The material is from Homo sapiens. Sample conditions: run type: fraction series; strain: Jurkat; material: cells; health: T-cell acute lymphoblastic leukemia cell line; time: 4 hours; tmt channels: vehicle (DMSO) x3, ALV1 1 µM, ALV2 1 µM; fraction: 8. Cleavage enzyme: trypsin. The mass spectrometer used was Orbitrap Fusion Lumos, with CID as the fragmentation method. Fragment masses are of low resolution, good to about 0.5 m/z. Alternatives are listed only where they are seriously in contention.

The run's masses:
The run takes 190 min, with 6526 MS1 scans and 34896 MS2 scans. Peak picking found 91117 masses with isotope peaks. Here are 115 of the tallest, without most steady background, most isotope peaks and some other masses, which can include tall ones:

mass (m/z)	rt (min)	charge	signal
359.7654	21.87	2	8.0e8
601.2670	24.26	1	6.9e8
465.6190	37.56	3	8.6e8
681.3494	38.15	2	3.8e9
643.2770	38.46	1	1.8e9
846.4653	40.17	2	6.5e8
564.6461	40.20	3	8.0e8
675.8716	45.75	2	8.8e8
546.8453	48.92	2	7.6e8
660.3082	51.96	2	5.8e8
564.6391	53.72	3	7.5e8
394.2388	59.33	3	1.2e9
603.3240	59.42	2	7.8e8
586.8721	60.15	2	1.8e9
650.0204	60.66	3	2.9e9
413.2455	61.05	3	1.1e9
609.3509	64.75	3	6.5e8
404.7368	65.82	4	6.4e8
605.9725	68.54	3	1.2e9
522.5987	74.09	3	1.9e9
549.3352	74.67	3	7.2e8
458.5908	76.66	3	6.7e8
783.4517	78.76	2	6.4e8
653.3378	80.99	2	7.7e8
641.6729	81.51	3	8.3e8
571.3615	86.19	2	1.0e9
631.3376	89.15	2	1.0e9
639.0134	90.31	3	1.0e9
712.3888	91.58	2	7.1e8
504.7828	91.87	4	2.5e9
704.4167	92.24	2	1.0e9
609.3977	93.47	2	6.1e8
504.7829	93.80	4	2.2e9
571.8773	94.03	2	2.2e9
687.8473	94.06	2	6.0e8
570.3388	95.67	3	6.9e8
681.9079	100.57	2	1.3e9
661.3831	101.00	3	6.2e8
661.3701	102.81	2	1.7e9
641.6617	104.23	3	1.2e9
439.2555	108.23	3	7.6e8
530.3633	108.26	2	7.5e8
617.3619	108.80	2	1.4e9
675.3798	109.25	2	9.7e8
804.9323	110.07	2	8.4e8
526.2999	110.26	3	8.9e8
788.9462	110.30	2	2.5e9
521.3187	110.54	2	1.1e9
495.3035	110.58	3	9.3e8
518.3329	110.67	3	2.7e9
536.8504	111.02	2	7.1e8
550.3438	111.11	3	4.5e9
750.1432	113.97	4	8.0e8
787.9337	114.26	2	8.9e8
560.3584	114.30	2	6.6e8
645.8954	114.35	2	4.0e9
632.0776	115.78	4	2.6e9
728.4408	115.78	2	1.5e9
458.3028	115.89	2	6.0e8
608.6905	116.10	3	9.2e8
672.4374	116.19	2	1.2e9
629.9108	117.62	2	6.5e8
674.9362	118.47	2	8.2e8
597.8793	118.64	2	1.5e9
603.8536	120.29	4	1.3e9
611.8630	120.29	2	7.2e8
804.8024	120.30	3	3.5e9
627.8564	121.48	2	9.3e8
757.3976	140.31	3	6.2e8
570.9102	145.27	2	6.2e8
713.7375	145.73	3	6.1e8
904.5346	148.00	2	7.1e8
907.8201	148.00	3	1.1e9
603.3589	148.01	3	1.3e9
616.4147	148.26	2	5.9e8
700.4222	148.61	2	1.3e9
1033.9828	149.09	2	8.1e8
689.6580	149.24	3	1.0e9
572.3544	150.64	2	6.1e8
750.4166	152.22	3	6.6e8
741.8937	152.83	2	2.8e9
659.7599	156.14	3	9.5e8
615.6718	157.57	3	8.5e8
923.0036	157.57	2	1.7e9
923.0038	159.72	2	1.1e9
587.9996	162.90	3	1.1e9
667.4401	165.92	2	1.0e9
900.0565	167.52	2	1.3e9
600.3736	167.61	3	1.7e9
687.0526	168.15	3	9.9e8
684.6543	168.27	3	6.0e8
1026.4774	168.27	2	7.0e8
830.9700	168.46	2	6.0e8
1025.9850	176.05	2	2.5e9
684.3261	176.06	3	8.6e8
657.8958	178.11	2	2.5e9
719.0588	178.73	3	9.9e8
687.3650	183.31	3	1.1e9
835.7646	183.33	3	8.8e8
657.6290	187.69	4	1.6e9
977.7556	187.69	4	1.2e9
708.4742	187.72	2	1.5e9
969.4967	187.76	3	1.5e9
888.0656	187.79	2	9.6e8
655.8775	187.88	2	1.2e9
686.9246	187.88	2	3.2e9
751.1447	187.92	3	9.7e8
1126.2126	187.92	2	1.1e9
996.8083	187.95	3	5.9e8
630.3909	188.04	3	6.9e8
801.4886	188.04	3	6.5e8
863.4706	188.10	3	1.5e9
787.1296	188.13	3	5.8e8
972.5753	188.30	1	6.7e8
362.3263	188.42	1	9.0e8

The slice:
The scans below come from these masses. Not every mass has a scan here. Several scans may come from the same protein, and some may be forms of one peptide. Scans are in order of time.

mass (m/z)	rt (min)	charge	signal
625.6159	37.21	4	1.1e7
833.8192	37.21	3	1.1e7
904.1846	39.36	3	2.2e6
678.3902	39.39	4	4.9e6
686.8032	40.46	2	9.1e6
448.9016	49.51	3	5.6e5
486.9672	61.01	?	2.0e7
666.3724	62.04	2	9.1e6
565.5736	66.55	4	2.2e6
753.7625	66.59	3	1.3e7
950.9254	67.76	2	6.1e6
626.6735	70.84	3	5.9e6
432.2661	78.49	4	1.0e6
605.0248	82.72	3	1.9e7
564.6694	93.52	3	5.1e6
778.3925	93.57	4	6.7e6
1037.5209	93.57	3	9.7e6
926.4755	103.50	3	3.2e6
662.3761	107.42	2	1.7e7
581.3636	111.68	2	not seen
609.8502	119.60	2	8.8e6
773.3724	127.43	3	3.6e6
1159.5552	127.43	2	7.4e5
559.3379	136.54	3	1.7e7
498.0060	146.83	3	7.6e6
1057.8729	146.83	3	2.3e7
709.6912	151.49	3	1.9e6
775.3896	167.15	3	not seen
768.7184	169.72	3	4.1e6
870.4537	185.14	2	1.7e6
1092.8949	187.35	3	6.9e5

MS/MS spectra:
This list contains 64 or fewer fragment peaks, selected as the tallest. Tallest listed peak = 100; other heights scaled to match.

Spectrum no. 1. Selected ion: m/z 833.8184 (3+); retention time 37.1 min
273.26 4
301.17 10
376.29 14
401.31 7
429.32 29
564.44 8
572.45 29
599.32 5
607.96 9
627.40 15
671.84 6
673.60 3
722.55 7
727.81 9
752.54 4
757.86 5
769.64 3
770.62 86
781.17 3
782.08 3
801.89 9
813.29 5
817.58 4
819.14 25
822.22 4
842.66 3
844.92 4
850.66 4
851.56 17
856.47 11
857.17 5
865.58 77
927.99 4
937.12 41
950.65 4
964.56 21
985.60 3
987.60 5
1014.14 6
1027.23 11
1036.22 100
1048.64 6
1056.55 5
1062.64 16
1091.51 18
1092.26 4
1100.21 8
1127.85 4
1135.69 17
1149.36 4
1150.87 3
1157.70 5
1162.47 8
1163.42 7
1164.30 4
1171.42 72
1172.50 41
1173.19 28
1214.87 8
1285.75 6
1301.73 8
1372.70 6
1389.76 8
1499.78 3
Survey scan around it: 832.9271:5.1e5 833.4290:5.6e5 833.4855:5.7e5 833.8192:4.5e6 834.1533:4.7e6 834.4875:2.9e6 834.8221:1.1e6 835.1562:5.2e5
Interpretation: (tmt)-AQPTPSSSATQSK(tmt)PTPVK(tmt)
ID confidence: secure
Marked peaks:
1036.22 → y16^2
770.62 → y5
865.58 → b13^2
937.12 → y14^2
429.32 → b2
572.45 → y3
964.56 → b15^2
1062.64 → b17^2
627.40 → b4
376.29 → y1
856.47 → b13-H2O^2
1027.23 → y16-H2O^2
301.17 → b1
801.89 → y11^2
607.96 → y7^2
1214.87 → y7
564.44 → y6^2
1100.21 → y17^2
401.31 → a2
722.55 → y9^2
1285.75 → b11
1372.70 → b12
987.60 → y15^2
1056.55 → b9
1157.70 → b10
273.26 → a1
1127.85 → y6
752.54 → y5-H2O
673.60 → y4
985.60 → b8

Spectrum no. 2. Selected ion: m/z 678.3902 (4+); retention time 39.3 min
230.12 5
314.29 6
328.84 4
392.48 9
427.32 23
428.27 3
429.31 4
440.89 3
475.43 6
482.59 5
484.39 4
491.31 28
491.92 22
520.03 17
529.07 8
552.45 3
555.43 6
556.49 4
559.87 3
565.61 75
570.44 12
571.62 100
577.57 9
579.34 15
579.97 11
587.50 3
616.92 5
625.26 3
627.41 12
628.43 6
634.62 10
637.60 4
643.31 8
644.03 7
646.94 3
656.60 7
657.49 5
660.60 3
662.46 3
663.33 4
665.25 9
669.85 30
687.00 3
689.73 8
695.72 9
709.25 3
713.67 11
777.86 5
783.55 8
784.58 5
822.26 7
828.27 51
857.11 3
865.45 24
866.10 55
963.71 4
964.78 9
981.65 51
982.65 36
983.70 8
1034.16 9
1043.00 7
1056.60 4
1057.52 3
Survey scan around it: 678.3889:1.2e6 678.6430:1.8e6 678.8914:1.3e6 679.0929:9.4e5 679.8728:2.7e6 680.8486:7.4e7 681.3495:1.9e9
Compared with scan 1, this peptide measures about 211.10 Da heavier. Shared peaks include that scan's b2, b4, b9, b13^2 and b15^2. Shifted by that mass, divided by the ion's charge: scan 1's y1 to 587.50 (y3 here), y3 to 783.55 (y5 here), y5 to 981.65 (y7 here), y6^2 to 669.85 (y8^2 here), y7^2 to 713.67 (y9^2 here).
Interpretation: (tmt)-AQPTPSSSATQSK(tmt)PTPVK(tmt)PN
ID confidence: secure
Marked peaks:
981.65 → y7
828.27 → y11^2
982.65 → y7 iso1
669.85 → y8^2
491.31 → y7^2
865.45 → b13^2
579.34 → b10^2
627.41 → b4
713.67 → y9^2
392.48 → y5^2
964.78 → b15^2
695.72 → y16^3
783.55 → y5
529.07 → b9^2
643.31 → b11^2
628.43 → b4 iso1
230.12 → y2
784.58 → y5 iso1
429.31 → b2
963.71 → y7-H2O
1056.60 → b9
1057.52 → b9 iso1
587.50 → y3
687.00 → b12^2

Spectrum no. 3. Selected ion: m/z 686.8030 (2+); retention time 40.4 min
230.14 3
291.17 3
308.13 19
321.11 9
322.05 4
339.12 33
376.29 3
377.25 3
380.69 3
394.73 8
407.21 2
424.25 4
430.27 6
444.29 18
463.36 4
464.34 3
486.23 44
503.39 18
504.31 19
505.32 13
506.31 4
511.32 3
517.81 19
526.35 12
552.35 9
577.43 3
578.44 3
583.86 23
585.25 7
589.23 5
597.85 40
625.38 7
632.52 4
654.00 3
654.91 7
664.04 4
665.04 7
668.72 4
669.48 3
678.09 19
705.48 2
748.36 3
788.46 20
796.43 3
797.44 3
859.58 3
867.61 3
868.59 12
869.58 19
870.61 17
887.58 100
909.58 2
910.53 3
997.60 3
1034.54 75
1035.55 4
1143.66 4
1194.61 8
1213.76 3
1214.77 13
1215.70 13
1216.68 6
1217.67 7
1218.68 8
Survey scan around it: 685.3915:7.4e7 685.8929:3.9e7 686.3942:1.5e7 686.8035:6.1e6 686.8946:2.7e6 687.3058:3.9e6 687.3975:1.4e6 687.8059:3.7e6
Interpretation: (tmt)-GHSNYVFC(cam)C(cam)
ID confidence: secure
Marked peaks:
887.58 → b6
1034.54 → b7
486.23 → y3
597.85 → b8^2
339.12 → y2
788.46 → b5
678.09 → precursor-H2O^2
517.81 → b7^2
869.58 → b6-H2O
444.29 → b6^2
321.11 → y2-H2O
394.73 → b5^2
1194.61 → b8
585.25 → y4
625.38 → b4
1035.55 → b7 iso1
424.25 → b2
748.36 → y5
859.58 → a6
511.32 → b3

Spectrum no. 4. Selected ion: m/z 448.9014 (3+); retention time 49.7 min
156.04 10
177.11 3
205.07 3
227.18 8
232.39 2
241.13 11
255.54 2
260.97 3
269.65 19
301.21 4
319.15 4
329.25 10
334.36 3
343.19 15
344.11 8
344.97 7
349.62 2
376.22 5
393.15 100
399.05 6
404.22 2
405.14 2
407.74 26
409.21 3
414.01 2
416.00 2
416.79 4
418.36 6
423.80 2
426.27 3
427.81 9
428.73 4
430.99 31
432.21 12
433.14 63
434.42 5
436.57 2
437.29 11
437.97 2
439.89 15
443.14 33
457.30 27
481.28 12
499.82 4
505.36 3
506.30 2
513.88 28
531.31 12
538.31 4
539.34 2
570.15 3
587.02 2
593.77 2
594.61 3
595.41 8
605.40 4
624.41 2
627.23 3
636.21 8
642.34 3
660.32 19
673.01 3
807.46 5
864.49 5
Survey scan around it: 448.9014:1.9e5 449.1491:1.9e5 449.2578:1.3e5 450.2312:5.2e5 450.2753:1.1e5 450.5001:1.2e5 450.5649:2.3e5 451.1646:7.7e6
Interpretation: (tmt)-NHGFEVLYH
ID confidence: secure
Marked peaks:
433.14 → y7^2
443.14 → precursor-H2O^3
513.88 → b7^2
457.30 → b6^2
407.74 → b5^2
269.65 → b3^2
660.32 → y5
343.19 → b4^2
432.21 → y3
531.31 → y4
481.28 → b2
241.13 → b2^2
156.04 → y1
595.41 → b8^2
864.49 → y7
807.46 → y6
538.31 → b3
319.15 → y2
642.34 → y5-H2O
404.22 → y6^2

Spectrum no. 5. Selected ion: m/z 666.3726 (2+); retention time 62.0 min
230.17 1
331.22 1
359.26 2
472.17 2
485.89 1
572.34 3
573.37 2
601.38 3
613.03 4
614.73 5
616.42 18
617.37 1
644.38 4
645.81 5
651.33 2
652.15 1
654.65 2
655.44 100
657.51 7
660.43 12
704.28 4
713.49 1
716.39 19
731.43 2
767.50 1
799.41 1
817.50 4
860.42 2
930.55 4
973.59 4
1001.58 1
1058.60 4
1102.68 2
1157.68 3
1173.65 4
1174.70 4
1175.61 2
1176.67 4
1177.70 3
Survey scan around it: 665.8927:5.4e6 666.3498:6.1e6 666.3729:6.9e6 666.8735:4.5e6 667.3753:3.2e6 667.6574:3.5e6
Interpretation: (tmt)-ELEDTLQVR
ID confidence: secure
Marked peaks:
716.39 → b4
616.42 → y5
657.51 → precursor-H2O^2
930.55 → b6
817.50 → b5
1058.60 → b7
973.59 → y8
1157.68 → b8
601.38 → b3
359.26 → b1
731.43 → y6
860.42 → y7
799.41 → b5-H2O
331.22 → a1
617.37 → y5 iso1

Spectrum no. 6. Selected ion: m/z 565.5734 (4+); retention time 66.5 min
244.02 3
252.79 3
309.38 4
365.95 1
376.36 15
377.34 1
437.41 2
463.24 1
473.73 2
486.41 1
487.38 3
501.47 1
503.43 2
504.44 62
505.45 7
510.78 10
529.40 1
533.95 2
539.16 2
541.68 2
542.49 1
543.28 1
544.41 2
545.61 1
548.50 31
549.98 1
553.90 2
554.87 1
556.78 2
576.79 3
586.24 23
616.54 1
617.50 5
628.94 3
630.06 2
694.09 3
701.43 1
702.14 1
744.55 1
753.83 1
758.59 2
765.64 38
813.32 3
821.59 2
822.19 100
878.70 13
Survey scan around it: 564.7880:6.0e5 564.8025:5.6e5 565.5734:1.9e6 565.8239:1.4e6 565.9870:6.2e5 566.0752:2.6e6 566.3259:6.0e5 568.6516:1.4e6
Interpretation: (tmt)-LVSSQEQDREQLIQK(tmt)
ID confidence: secure
Marked peaks:
822.19 → b12^2
504.44 → y2
765.64 → b11^2
376.36 → y1
878.70 → b13^2
505.45 → y2 iso1
617.50 → y3
252.79 → y2^2
487.38 → y2-NH3
694.09 → y9^2
758.59 → y10^2
377.34 → y1 iso1

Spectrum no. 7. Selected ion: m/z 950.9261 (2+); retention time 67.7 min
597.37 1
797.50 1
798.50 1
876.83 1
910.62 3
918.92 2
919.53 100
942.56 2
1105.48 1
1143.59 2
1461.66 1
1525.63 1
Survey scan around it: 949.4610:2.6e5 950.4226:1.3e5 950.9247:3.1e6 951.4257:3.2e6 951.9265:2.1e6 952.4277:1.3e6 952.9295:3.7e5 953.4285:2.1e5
Interpretation: (tmt)-FGYTVSEENYM(ox)C(cam)R
ID confidence: uncertain
Marked peaks:
797.50 → b5
597.37 → b3

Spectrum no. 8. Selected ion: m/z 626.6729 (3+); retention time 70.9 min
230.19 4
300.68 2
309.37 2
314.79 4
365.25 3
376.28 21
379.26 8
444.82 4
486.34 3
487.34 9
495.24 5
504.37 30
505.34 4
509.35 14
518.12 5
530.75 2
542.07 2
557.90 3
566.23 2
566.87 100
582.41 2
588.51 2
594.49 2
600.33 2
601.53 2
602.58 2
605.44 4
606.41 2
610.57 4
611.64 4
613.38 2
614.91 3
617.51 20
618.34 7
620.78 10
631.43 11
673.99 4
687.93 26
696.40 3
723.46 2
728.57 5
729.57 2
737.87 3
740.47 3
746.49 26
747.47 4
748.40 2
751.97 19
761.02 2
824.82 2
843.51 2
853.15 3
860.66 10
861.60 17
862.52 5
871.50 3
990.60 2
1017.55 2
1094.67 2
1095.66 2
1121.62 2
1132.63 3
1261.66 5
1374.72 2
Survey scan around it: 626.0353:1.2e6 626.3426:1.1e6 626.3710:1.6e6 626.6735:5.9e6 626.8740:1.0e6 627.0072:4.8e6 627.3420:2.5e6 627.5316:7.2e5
Interpretation: (tmt)-RIEEMEDELQK(tmt)
ID confidence: secure
Marked peaks:
566.87 → b7^2
504.37 → y2
746.49 → y4
687.93 → b9^2
376.28 → y1
617.51 → y3
751.97 → b10^2
861.60 → y5
509.35 → b6^2
631.43 → b8^2
620.78 → precursor-H2O^3
487.34 → y2-NH3 or y6-NH3^2
379.26 → b4^2
618.34 → y3 iso1
862.52 → y5 iso1
1261.66 → b8
728.57 → y4-H2O
444.82 → b5^2
314.79 → b3^2
505.34 → y2 iso1
747.47 → y4 iso1
740.47 → b4-NH3
737.87 → y10-H2O^2
557.90 → b7-H2O^2
1132.63 → b7
486.34 → y2-H2O
871.50 → b5-NH3
729.57 → y4-H2O iso1
1017.55 → b6
1374.72 → b9
990.60 → y6
1121.62 → y7

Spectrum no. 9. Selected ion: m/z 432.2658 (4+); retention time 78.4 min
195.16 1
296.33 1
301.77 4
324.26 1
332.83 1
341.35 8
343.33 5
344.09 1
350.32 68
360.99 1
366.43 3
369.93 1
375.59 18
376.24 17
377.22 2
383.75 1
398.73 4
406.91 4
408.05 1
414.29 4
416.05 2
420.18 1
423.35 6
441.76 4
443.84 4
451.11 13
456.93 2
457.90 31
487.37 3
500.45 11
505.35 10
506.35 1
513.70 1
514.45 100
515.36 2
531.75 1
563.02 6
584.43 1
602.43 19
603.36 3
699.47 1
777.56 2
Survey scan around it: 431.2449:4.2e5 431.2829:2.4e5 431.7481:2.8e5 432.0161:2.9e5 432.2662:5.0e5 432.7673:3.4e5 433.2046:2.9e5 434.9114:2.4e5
Interpretation: (tmt)-LPSHLHLPPEK(tmt)
ID confidence: secure
Marked peaks:
514.45 → b7^2
350.32 → y4^2
457.90 → b6^2
602.43 → y3
375.59 → b8^3
376.24 → y1
451.11 → b10^3
505.35 → y2
563.02 → b8^2
343.33 → b1
301.77 → y3^2
406.91 → y5^2
487.37 → y2-H2O
603.36 → y3 iso1
377.22 → y1 iso1
506.35 → y2 iso1

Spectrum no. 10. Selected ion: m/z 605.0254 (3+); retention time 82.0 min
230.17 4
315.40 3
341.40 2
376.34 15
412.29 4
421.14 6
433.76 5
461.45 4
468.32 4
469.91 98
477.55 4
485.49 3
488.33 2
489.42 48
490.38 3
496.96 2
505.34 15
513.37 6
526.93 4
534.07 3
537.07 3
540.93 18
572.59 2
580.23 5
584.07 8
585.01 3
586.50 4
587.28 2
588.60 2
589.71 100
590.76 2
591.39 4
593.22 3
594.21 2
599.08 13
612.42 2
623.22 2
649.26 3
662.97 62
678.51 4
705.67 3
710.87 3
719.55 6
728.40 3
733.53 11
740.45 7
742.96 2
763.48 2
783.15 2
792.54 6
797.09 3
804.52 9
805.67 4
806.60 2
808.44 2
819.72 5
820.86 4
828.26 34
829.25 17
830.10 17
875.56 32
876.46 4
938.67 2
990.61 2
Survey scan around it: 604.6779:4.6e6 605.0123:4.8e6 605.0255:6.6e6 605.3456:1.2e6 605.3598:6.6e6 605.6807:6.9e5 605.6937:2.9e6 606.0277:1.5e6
Interpretation: (tmt)-VRPLQDAAEDLK(tmt)
ID confidence: secure
Marked peaks:
469.91 → b6^2
662.97 → b10^2
489.42 → y2
875.56 → y6
540.93 → b8^2
376.34 → y1
505.34 → b7^2
599.08 → precursor-H2O^3
733.53 → y4
804.52 → y5
719.55 → b11^2
678.51 → b4-NH3
468.32 → b2-NH3
876.46 → y6 iso1
490.38 → y2 iso1
485.49 → b2
742.96 → y11^2
938.67 → b6
990.61 → y7

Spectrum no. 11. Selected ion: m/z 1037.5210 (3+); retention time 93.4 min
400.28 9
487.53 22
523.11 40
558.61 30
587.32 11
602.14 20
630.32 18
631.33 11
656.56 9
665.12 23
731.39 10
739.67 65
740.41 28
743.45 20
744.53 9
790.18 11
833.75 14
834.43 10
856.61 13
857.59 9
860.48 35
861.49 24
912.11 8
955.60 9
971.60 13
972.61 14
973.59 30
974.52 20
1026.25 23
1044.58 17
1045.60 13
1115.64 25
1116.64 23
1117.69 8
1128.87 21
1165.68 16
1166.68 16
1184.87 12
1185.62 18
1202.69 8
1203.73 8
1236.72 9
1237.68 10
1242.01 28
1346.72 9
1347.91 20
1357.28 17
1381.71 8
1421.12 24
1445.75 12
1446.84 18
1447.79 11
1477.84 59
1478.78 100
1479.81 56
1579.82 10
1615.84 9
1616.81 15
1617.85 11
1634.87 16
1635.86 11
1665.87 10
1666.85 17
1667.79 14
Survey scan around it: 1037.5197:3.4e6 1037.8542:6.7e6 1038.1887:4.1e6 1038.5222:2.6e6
Interpretation: (tmt)-DEISGELAASSGVSTPGSAGHDIITEQPR
ID confidence: secure
Marked peaks:
739.67 → y14^2
1477.84 → y14
523.11 → b8^2
860.48 → b6
973.59 → b7
1115.64 → b9
861.49 → b6 iso1
743.45 → y6
974.52 → b7 iso1
630.32 → y5
1044.58 → b8
1165.68 → y10
833.75 → y16^2
971.60 → y8
1045.60 → b8 iso1
856.61 → y7
1445.75 → b13
1184.87 → b23^2
587.32 → b3
790.18 → y15^2
1665.87 → y16
731.39 → b5
1236.72 → y11
1615.84 → b15-H2O
744.53 → y6 iso1
400.28 → y3
857.59 → y7 iso1
1346.72 → b12
1202.69 → b10
1203.73 → b10 iso1

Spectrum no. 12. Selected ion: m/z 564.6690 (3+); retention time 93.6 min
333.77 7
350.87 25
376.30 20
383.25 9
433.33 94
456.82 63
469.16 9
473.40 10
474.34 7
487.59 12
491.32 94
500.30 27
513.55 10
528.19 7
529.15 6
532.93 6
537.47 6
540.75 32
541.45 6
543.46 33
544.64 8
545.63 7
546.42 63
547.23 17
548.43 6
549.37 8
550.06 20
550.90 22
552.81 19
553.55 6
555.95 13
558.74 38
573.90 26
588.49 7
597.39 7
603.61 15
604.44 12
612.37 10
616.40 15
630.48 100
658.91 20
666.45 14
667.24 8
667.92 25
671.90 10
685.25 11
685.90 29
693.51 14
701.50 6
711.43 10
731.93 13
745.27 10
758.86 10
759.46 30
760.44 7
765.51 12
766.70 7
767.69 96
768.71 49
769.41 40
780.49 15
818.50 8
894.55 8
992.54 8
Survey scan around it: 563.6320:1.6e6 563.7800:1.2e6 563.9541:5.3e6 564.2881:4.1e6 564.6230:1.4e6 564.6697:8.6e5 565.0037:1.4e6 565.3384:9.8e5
Interpretation: (tmt)-SHVLVM(ox)SFIGK(tmt)
ID confidence: secure
Marked peaks:
630.48 → b9^2
491.32 → b7-H2O^2
433.33 → y2
456.82 → b6^2
546.42 → y3
558.74 → precursor-H2O^3
500.30 → b7^2
573.90 → b8^2
658.91 → b10^2
376.30 → y1
547.23 → y3 iso1
780.49 → y5
693.51 → y4
666.45 → b4
765.51 → b5
383.25 → b5^2
894.55 → b6-H2O
333.77 → b4^2
766.70 → b5 iso1
553.55 → b3

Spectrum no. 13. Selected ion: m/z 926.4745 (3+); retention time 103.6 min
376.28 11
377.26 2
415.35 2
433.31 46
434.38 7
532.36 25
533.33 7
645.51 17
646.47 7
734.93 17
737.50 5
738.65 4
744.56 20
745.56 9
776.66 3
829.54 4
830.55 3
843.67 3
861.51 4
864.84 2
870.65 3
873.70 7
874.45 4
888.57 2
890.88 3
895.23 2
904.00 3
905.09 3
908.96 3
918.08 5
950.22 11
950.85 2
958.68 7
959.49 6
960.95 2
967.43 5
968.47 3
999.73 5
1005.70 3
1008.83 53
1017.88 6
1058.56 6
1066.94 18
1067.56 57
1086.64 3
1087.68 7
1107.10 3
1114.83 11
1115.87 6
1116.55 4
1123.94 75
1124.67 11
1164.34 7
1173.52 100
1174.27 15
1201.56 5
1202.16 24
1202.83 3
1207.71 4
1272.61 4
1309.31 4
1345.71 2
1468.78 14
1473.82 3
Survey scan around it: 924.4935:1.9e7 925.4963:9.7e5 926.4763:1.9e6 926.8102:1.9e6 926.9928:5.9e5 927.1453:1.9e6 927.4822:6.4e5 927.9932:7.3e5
Interpretation: (tmt)-AGSSPSLEQDDGDEETSVVIVGK(tmt)
ID confidence: probable
Marked peaks:
1173.52 → b21^2
1123.94 → y19^2 or b20^2
1008.83 → b18-H2O^2
433.31 → y2
532.36 → y3 or b4
744.56 → y5
1066.94 → b19^2
645.51 → y4
376.28 → y1
1114.83 → y19-H2O^2 or b20-H2O^2
745.56 → y5 iso1
434.38 → y2 iso1
646.47 → y4 iso1
958.68 → b8
829.54 → b7
843.67 → y6
1086.64 → b9
377.26 → y1 iso1

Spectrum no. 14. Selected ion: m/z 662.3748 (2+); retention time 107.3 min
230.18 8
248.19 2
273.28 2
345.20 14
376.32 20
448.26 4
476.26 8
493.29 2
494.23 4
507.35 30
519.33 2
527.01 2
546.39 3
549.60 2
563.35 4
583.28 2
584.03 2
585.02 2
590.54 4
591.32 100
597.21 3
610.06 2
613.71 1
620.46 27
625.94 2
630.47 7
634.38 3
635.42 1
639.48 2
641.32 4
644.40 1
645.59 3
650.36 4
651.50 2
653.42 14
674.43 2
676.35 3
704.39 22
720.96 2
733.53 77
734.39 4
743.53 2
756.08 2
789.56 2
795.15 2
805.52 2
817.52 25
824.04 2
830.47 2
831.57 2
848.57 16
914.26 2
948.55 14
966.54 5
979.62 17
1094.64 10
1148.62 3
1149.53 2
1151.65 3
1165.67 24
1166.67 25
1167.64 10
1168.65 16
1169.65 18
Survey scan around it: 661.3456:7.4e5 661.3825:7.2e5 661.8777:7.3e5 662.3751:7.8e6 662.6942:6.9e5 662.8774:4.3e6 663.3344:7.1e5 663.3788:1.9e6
Interpretation: (tmt)-DMDIIMK(tmt)
ID confidence: secure
Marked peaks:
591.32 → b3
733.53 → y4
507.35 → y2
620.46 → y3
817.52 → b5
704.39 → b4
376.32 → y1
979.62 → y6
848.57 → y5
345.20 → b1
948.55 → b6
653.42 → precursor-H2O^2
476.26 → b2
734.39 → y4 iso1
563.35 → a3
448.26 → a2
676.35 → a4
830.47 → y5-H2O
789.56 → a5

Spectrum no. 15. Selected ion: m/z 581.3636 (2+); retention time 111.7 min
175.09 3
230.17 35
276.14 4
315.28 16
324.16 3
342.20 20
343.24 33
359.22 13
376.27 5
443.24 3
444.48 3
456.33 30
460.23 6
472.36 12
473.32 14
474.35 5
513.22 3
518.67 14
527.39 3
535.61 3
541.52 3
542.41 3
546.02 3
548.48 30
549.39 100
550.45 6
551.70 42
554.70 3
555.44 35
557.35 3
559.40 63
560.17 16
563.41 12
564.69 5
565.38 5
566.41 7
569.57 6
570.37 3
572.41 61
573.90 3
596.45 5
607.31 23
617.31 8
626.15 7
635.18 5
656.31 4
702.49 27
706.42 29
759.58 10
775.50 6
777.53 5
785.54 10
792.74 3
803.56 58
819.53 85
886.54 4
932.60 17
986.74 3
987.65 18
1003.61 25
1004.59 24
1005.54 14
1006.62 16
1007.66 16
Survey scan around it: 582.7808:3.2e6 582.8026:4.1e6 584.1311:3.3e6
Interpretation: (tmt)-ILVFTPSR
ID confidence: secure
Marked peaks:
819.53 → y7
572.41 → precursor-H2O^2
803.56 → b5
555.44 → b3
343.24 → b1
456.33 → b2
706.42 → y6
702.49 → b4
607.31 → y5
342.20 → y3-NH3
987.65 → b7
315.28 → a1
359.22 → y3
785.54 → b5-H2O
460.23 → y4
527.39 → a3
175.09 → y1
443.24 → y4-NH3

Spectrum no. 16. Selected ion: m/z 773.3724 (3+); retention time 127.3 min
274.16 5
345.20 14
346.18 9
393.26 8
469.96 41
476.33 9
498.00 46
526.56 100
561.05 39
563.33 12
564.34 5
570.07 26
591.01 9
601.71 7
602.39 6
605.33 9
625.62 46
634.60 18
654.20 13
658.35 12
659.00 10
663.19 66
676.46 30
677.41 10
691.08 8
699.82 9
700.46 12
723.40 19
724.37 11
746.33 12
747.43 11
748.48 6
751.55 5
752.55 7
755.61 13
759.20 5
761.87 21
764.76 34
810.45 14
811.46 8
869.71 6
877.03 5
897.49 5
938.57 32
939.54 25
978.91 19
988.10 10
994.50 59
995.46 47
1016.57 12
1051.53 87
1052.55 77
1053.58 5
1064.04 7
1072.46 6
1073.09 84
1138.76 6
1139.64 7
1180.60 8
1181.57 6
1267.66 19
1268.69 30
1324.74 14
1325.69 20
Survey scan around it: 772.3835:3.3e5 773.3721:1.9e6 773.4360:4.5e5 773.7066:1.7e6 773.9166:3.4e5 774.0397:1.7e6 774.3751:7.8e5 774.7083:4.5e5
Interpretation: (tmt)-YPDAVYLSEGPSSC(cam)SMGIR
ID confidence: secure
Marked peaks:
526.56 → y10^2
1051.53 → y10
663.19 → b10^2
994.50 → y9
995.46 → y9 iso1
498.00 → y9^2
625.62 → b9-H2O^2 or y12-H2O^2
469.96 → b6^2
938.57 → b6
676.46 → b4
570.07 → b8^2
939.54 → b6 iso1
723.40 → y6
1267.66 → b9 or y12
634.60 → b9^2 or y12^2
345.20 → y3
810.45 → y7
1324.74 → b10
563.33 → y5
658.35 → b4-H2O
724.37 → y6 iso1
677.41 → b4 iso1
605.33 → b3
476.33 → y4
591.01 → y11^2
811.46 → y7 iso1
691.08 → y13^2
1180.60 → y11
393.26 → b1
869.71 → b14-H2O^2
1181.57 → y11 iso1
1072.46 → b18^2
1138.76 → b8
897.49 → y8
564.34 → y5 iso1

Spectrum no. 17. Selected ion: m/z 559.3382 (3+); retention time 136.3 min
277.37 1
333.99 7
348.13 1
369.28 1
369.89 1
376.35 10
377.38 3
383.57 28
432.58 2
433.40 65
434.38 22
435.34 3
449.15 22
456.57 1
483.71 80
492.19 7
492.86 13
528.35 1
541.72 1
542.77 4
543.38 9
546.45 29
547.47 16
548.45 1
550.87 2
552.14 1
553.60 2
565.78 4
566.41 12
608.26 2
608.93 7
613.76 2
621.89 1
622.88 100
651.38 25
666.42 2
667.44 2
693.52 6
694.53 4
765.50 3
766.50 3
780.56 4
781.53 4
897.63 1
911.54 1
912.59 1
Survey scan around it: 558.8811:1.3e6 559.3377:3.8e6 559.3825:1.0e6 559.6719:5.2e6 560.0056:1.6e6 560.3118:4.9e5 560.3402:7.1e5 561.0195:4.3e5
Compared with scan 12, the neutral mass is about 15.99 Da lighter. The peaks in common include scan 12's b4^2, b5, b5^2, y1, y2, y3, y4 and y5. Moved by the same mass, divided by the ion's charge: scan 12's b6^2 to 449.15, b8^2 to 565.78.
Interpretation: (tmt)-SHVLVMSFIGK(tmt)
ID confidence: secure
Marked peaks:
433.40 → y2
546.45 → y3
383.57 → b5^2
449.15 → b6^2
434.38 → y2 iso1
376.35 → y1
333.99 → b4^2
693.52 → y4
565.78 → b8^2
780.56 → y5
765.50 → b5
377.38 → y1 iso1
666.42 → b4
911.54 → y6

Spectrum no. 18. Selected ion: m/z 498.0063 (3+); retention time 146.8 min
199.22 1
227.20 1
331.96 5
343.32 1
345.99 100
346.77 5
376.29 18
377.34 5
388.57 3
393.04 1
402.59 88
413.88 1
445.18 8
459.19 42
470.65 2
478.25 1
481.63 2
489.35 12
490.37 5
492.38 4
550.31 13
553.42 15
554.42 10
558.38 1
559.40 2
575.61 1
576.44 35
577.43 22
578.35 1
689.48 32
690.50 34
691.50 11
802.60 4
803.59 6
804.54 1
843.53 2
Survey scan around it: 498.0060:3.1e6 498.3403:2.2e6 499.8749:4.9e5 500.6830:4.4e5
Interpretation: (tmt)-IPLHIISIK(tmt)
ID confidence: secure
Marked peaks:
345.99 → b4^2
402.59 → b5^2
459.19 → b6^2
576.44 → y3
690.50 → b4
689.48 → y4
376.29 → y1
553.42 → b3
550.31 → b8-H2O^2 or b8-NH3^2
489.35 → y2
691.50 → b4 iso1
803.59 → b5
490.37 → y2 iso1
377.34 → y1 iso1
492.38 → precursor-H2O^3
802.60 → y5
804.54 → b5 iso1
343.32 → b1

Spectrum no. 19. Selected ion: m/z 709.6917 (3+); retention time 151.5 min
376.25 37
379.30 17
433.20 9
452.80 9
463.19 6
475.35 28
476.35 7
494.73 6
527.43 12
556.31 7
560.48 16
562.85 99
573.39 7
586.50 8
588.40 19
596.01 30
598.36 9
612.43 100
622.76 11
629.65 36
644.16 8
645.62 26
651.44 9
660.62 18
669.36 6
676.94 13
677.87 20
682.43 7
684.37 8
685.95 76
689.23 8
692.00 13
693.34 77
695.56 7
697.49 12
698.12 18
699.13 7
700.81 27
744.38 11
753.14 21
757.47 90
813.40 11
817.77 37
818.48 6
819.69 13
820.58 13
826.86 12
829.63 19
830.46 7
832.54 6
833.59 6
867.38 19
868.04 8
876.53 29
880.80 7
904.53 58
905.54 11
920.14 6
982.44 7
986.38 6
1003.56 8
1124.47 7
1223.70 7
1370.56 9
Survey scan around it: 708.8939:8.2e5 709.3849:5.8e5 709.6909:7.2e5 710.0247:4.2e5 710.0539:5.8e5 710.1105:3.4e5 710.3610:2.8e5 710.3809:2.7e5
Interpretation: (tmt)-VC(cam)EFC(cam)QAVFPPSITSR
ID confidence: probable
Marked peaks:
612.43 → b8^2
562.85 → b7^2
757.47 → y7
685.95 → b9^2
904.53 → y8
817.77 → b12-H2O^2
660.62 → y6
379.30 → y7^2
676.94 → b9-H2O^2
826.86 → b12^2
527.43 → b6^2
905.54 → y8 iso1
452.80 → y8^2
1370.56 → b9
1003.56 → y9
1124.47 → b7
1223.70 → b8

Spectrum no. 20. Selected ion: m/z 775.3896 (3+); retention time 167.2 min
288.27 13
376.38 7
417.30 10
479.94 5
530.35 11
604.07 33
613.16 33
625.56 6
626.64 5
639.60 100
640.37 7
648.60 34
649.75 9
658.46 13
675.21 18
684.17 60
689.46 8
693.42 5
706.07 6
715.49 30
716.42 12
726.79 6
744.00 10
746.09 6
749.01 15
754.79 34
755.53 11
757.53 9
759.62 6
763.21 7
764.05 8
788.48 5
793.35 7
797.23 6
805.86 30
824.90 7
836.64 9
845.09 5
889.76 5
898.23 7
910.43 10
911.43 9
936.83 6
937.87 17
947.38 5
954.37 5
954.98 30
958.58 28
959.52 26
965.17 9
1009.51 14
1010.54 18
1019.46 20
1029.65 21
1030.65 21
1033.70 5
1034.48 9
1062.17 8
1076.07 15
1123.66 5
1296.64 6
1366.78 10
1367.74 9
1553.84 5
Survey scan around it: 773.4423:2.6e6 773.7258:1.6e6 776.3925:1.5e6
Interpretation: (tmt)-YC(cam)EDIVNTAAWGGQLELR
ID confidence: secure
Marked peaks:
639.60 → b9-H2O^2
684.17 → b10^2
648.60 → b9^2
715.49 → y6
805.86 → b12^2
958.58 → y8
1029.65 → y9
1019.46 → b16^2
1009.51 → b6
288.27 → y2
658.46 → y5
716.42 → y6 iso1
755.53 → y14-H2O^2 or y7-NH3
530.35 → y4
910.43 → b5
1366.78 → b10
417.30 → y3
1367.74 → b10 iso1
824.90 → b13-H2O^2
898.23 → b14^2
1123.66 → b7
479.94 → y8^2

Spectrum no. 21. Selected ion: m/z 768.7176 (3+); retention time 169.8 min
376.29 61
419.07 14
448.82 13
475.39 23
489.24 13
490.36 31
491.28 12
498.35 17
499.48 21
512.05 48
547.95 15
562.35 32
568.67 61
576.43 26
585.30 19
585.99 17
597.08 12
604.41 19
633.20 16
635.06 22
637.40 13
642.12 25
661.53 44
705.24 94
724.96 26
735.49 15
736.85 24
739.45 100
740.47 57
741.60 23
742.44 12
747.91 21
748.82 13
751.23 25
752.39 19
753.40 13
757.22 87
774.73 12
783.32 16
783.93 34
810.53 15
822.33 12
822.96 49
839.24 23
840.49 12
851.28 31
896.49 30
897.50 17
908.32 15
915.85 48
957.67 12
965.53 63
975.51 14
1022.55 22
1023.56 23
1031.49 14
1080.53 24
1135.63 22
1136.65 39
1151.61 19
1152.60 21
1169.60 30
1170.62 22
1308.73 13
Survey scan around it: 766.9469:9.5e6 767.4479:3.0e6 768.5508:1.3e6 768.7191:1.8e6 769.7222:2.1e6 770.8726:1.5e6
Interpretation: (tmt)-SFFQPWLGDTGSDM(ox)NK(tmt)
ID confidence: secure
Marked peaks:
739.45 → b4
705.24 → b10^2
376.29 → y1
740.47 → b4 iso1
490.36 → y2
1169.60 → y9
896.49 → y6
576.43 → y9-H2O^2
642.12 → y10^2
1022.55 → b6
1135.63 → b7
1170.62 → y9 iso1
499.48 → y7^2
1151.61 → y9-H2O
585.30 → y9^2
752.39 → y4
897.50 → y6 iso1
783.32 → y12^2
547.95 → y8-H2O^2
637.40 → y3
448.82 → y6^2
491.28 → y2 iso1
597.08 → b8^2

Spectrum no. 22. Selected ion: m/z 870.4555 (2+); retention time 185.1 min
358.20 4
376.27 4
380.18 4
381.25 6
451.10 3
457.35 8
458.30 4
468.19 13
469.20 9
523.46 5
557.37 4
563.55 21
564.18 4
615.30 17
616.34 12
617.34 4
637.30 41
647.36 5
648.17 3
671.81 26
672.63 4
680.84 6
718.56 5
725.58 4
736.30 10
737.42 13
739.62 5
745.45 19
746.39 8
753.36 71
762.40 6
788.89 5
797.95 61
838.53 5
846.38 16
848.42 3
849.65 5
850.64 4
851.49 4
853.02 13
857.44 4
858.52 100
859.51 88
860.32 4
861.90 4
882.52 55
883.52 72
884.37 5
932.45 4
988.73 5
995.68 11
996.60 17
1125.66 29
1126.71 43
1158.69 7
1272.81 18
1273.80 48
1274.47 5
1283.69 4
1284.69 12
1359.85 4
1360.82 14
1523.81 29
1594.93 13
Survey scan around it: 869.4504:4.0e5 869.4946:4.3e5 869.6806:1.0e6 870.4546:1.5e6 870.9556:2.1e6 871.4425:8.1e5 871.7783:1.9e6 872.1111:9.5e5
Interpretation: (tmt)-QVC(cam)QLPGLFSYAQ
ID confidence: secure
Marked peaks:
858.52 → b5
882.52 → y8
1125.66 → b8
745.45 → b4
1272.81 → b9
615.30 → y5
468.19 → y4
995.68 → y9
457.35 → b2
746.39 → b4 iso1
381.25 → y3
358.20 → b1
1283.69 → y11
617.34 → b3
1359.85 → b10
458.30 → b2 iso1

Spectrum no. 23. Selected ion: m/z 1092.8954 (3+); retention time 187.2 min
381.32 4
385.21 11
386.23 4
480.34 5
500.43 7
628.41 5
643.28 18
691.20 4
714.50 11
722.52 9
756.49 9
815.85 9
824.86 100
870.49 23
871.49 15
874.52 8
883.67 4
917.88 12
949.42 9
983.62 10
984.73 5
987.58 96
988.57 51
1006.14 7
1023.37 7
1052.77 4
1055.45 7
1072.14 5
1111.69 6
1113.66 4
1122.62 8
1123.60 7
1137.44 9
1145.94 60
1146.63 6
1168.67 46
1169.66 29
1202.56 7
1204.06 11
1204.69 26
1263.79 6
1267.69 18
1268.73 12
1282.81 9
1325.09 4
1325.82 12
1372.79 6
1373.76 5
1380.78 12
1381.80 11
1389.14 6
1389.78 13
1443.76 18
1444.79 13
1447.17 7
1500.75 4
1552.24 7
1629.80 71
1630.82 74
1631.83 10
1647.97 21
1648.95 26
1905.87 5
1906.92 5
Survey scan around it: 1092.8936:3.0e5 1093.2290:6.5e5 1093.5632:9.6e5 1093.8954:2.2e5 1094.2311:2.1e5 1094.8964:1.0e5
Interpretation: (tmt)-DAQGLC(cam)IPC(cam)QAGEPGLLVGQINQQDPLR
ID confidence: secure
Marked peaks:
824.86 → y15^2
987.58 → b7
1630.82 → b13 iso1
1629.80 → b13
1145.94 → y21^2
988.57 → b7 iso1
1168.67 → y10
1169.66 → y10 iso1
1648.95 → y15 iso1
870.49 → y7
1647.97 → y15
1443.76 → b11
1267.69 → y11
871.49 → y7 iso1
1444.79 → b11 iso1
1268.73 → y11 iso1
1380.78 → y12
917.88 → y17^2
714.50 → b5
1204.06 → b21^2
1381.80 → y12 iso1
385.21 → y3
983.62 → y8
756.49 → y6
949.42 → b16^2
722.52 → b11^2
874.52 → b6
500.43 → y4
1111.69 → y9
1372.79 → b10
1389.14 → b24^2
628.41 → y5
1373.76 → b10 iso1
984.73 → y8 iso1
883.67 → b15-H2O^2
691.20 → y12^2
1325.09 → b23^2
1500.75 → b12

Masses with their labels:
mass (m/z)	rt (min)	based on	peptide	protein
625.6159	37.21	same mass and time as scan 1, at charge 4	(tmt)-AQPTPSSSATQSK(tmt)PTPVK(tmt)	WDR5
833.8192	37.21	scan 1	(tmt)-AQPTPSSSATQSK(tmt)PTPVK(tmt)	WDR5
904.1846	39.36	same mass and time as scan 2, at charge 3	(tmt)-AQPTPSSSATQSK(tmt)PTPVK(tmt)PN	WDR5
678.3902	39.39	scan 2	(tmt)-AQPTPSSSATQSK(tmt)PTPVK(tmt)PN	WDR5
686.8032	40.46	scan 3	(tmt)-GHSNYVFC(cam)C(cam)	WDR5 (or a close relative)
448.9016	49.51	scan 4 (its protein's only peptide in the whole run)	(tmt)-NHGFEVLYH	FCHO1 (rests on one peptide)
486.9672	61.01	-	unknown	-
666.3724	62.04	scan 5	(tmt)-ELEDTLQVR	RB1CC1
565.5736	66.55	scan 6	(tmt)-LVSSQEQDREQLIQK(tmt)	RB1CC1
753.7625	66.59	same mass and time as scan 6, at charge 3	(tmt)-LVSSQEQDREQLIQK(tmt)	RB1CC1
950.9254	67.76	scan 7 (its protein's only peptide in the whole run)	(tmt)-FGYTVSEENYM(ox)C(cam)R (uncertain)	GNPNAT1, if the peptide is right (rests on one peptide)
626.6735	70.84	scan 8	(tmt)-RIEEMEDELQK(tmt)	MIA3
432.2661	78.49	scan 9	(tmt)-LPSHLHLPPEK(tmt)	HTT
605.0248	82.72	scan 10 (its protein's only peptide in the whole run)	(tmt)-VRPLQDAAEDLK(tmt)	TRIM11 (rests on one peptide)
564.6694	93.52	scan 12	(tmt)-SHVLVM(ox)SFIGK(tmt)	RIOK1
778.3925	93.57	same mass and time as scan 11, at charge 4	(tmt)-DEISGELAASSGVSTPGSAGHDIITEQPR	HTT
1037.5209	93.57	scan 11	(tmt)-DEISGELAASSGVSTPGSAGHDIITEQPR	HTT
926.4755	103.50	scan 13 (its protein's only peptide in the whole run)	(tmt)-AGSSPSLEQDDGDEETSVVIVGK(tmt)	ERN1 (rests on one peptide)
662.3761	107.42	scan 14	(tmt)-DMDIIMK(tmt)	RIOK1
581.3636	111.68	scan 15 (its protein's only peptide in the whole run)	(tmt)-ILVFTPSR	ZC3H12A (or a close relative) (rests on one peptide)
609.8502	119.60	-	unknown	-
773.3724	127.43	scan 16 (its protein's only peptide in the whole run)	(tmt)-YPDAVYLSEGPSSC(cam)SMGIR	CENPP (rests on one peptide)
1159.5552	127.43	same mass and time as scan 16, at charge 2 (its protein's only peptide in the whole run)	(tmt)-YPDAVYLSEGPSSC(cam)SMGIR	CENPP (rests on one peptide)
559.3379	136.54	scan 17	(tmt)-SHVLVMSFIGK(tmt)	RIOK1
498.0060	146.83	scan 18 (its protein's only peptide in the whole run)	(tmt)-IPLHIISIK(tmt)	DCLRE1C (rests on one peptide)
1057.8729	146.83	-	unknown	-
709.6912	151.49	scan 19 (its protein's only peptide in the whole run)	(tmt)-VC(cam)EFC(cam)QAVFPPSITSR	TANK (rests on one peptide)
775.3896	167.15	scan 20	(tmt)-YC(cam)EDIVNTAAWGGQLELR	OTUD6B
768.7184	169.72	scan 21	(tmt)-SFFQPWLGDTGSDM(ox)NK(tmt)	CEP78
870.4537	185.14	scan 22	(tmt)-QVC(cam)QLPGLFSYAQ	MTCH2
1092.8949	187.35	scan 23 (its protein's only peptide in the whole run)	(tmt)-DAQGLC(cam)IPC(cam)QAGEPGLLVGQINQQDPLR	SLC27A1 (rests on one peptide)

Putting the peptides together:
- Scans 1, 2 and 3: 3 peptides of WD repeat-containing protein 5 (WDR5, P61964). These scans cover residues 15-34 and 127-135 of its 334 residues. 1 of the peptides could also come from a close relative.
- Scans 5 and 6: 2 peptides of RB1-inducible coiled-coil protein 1 (RB1CC1, Q8TDY2). These scans cover residues 990-998 and 1219-1233 of its 1594 residues.
- Scans 9 and 11: 2 peptides of Huntingtin (HTT, P42858). These scans cover residues 472-500 and 2235-2245 of its 3142 residues.
- Scans 12, 14 and 17: 2 peptides of Serine/threonine-protein kinase RIO1 (RIOK1, Q9BRS2). These scans cover residues 272-282 and 443-449 of its 568 residues.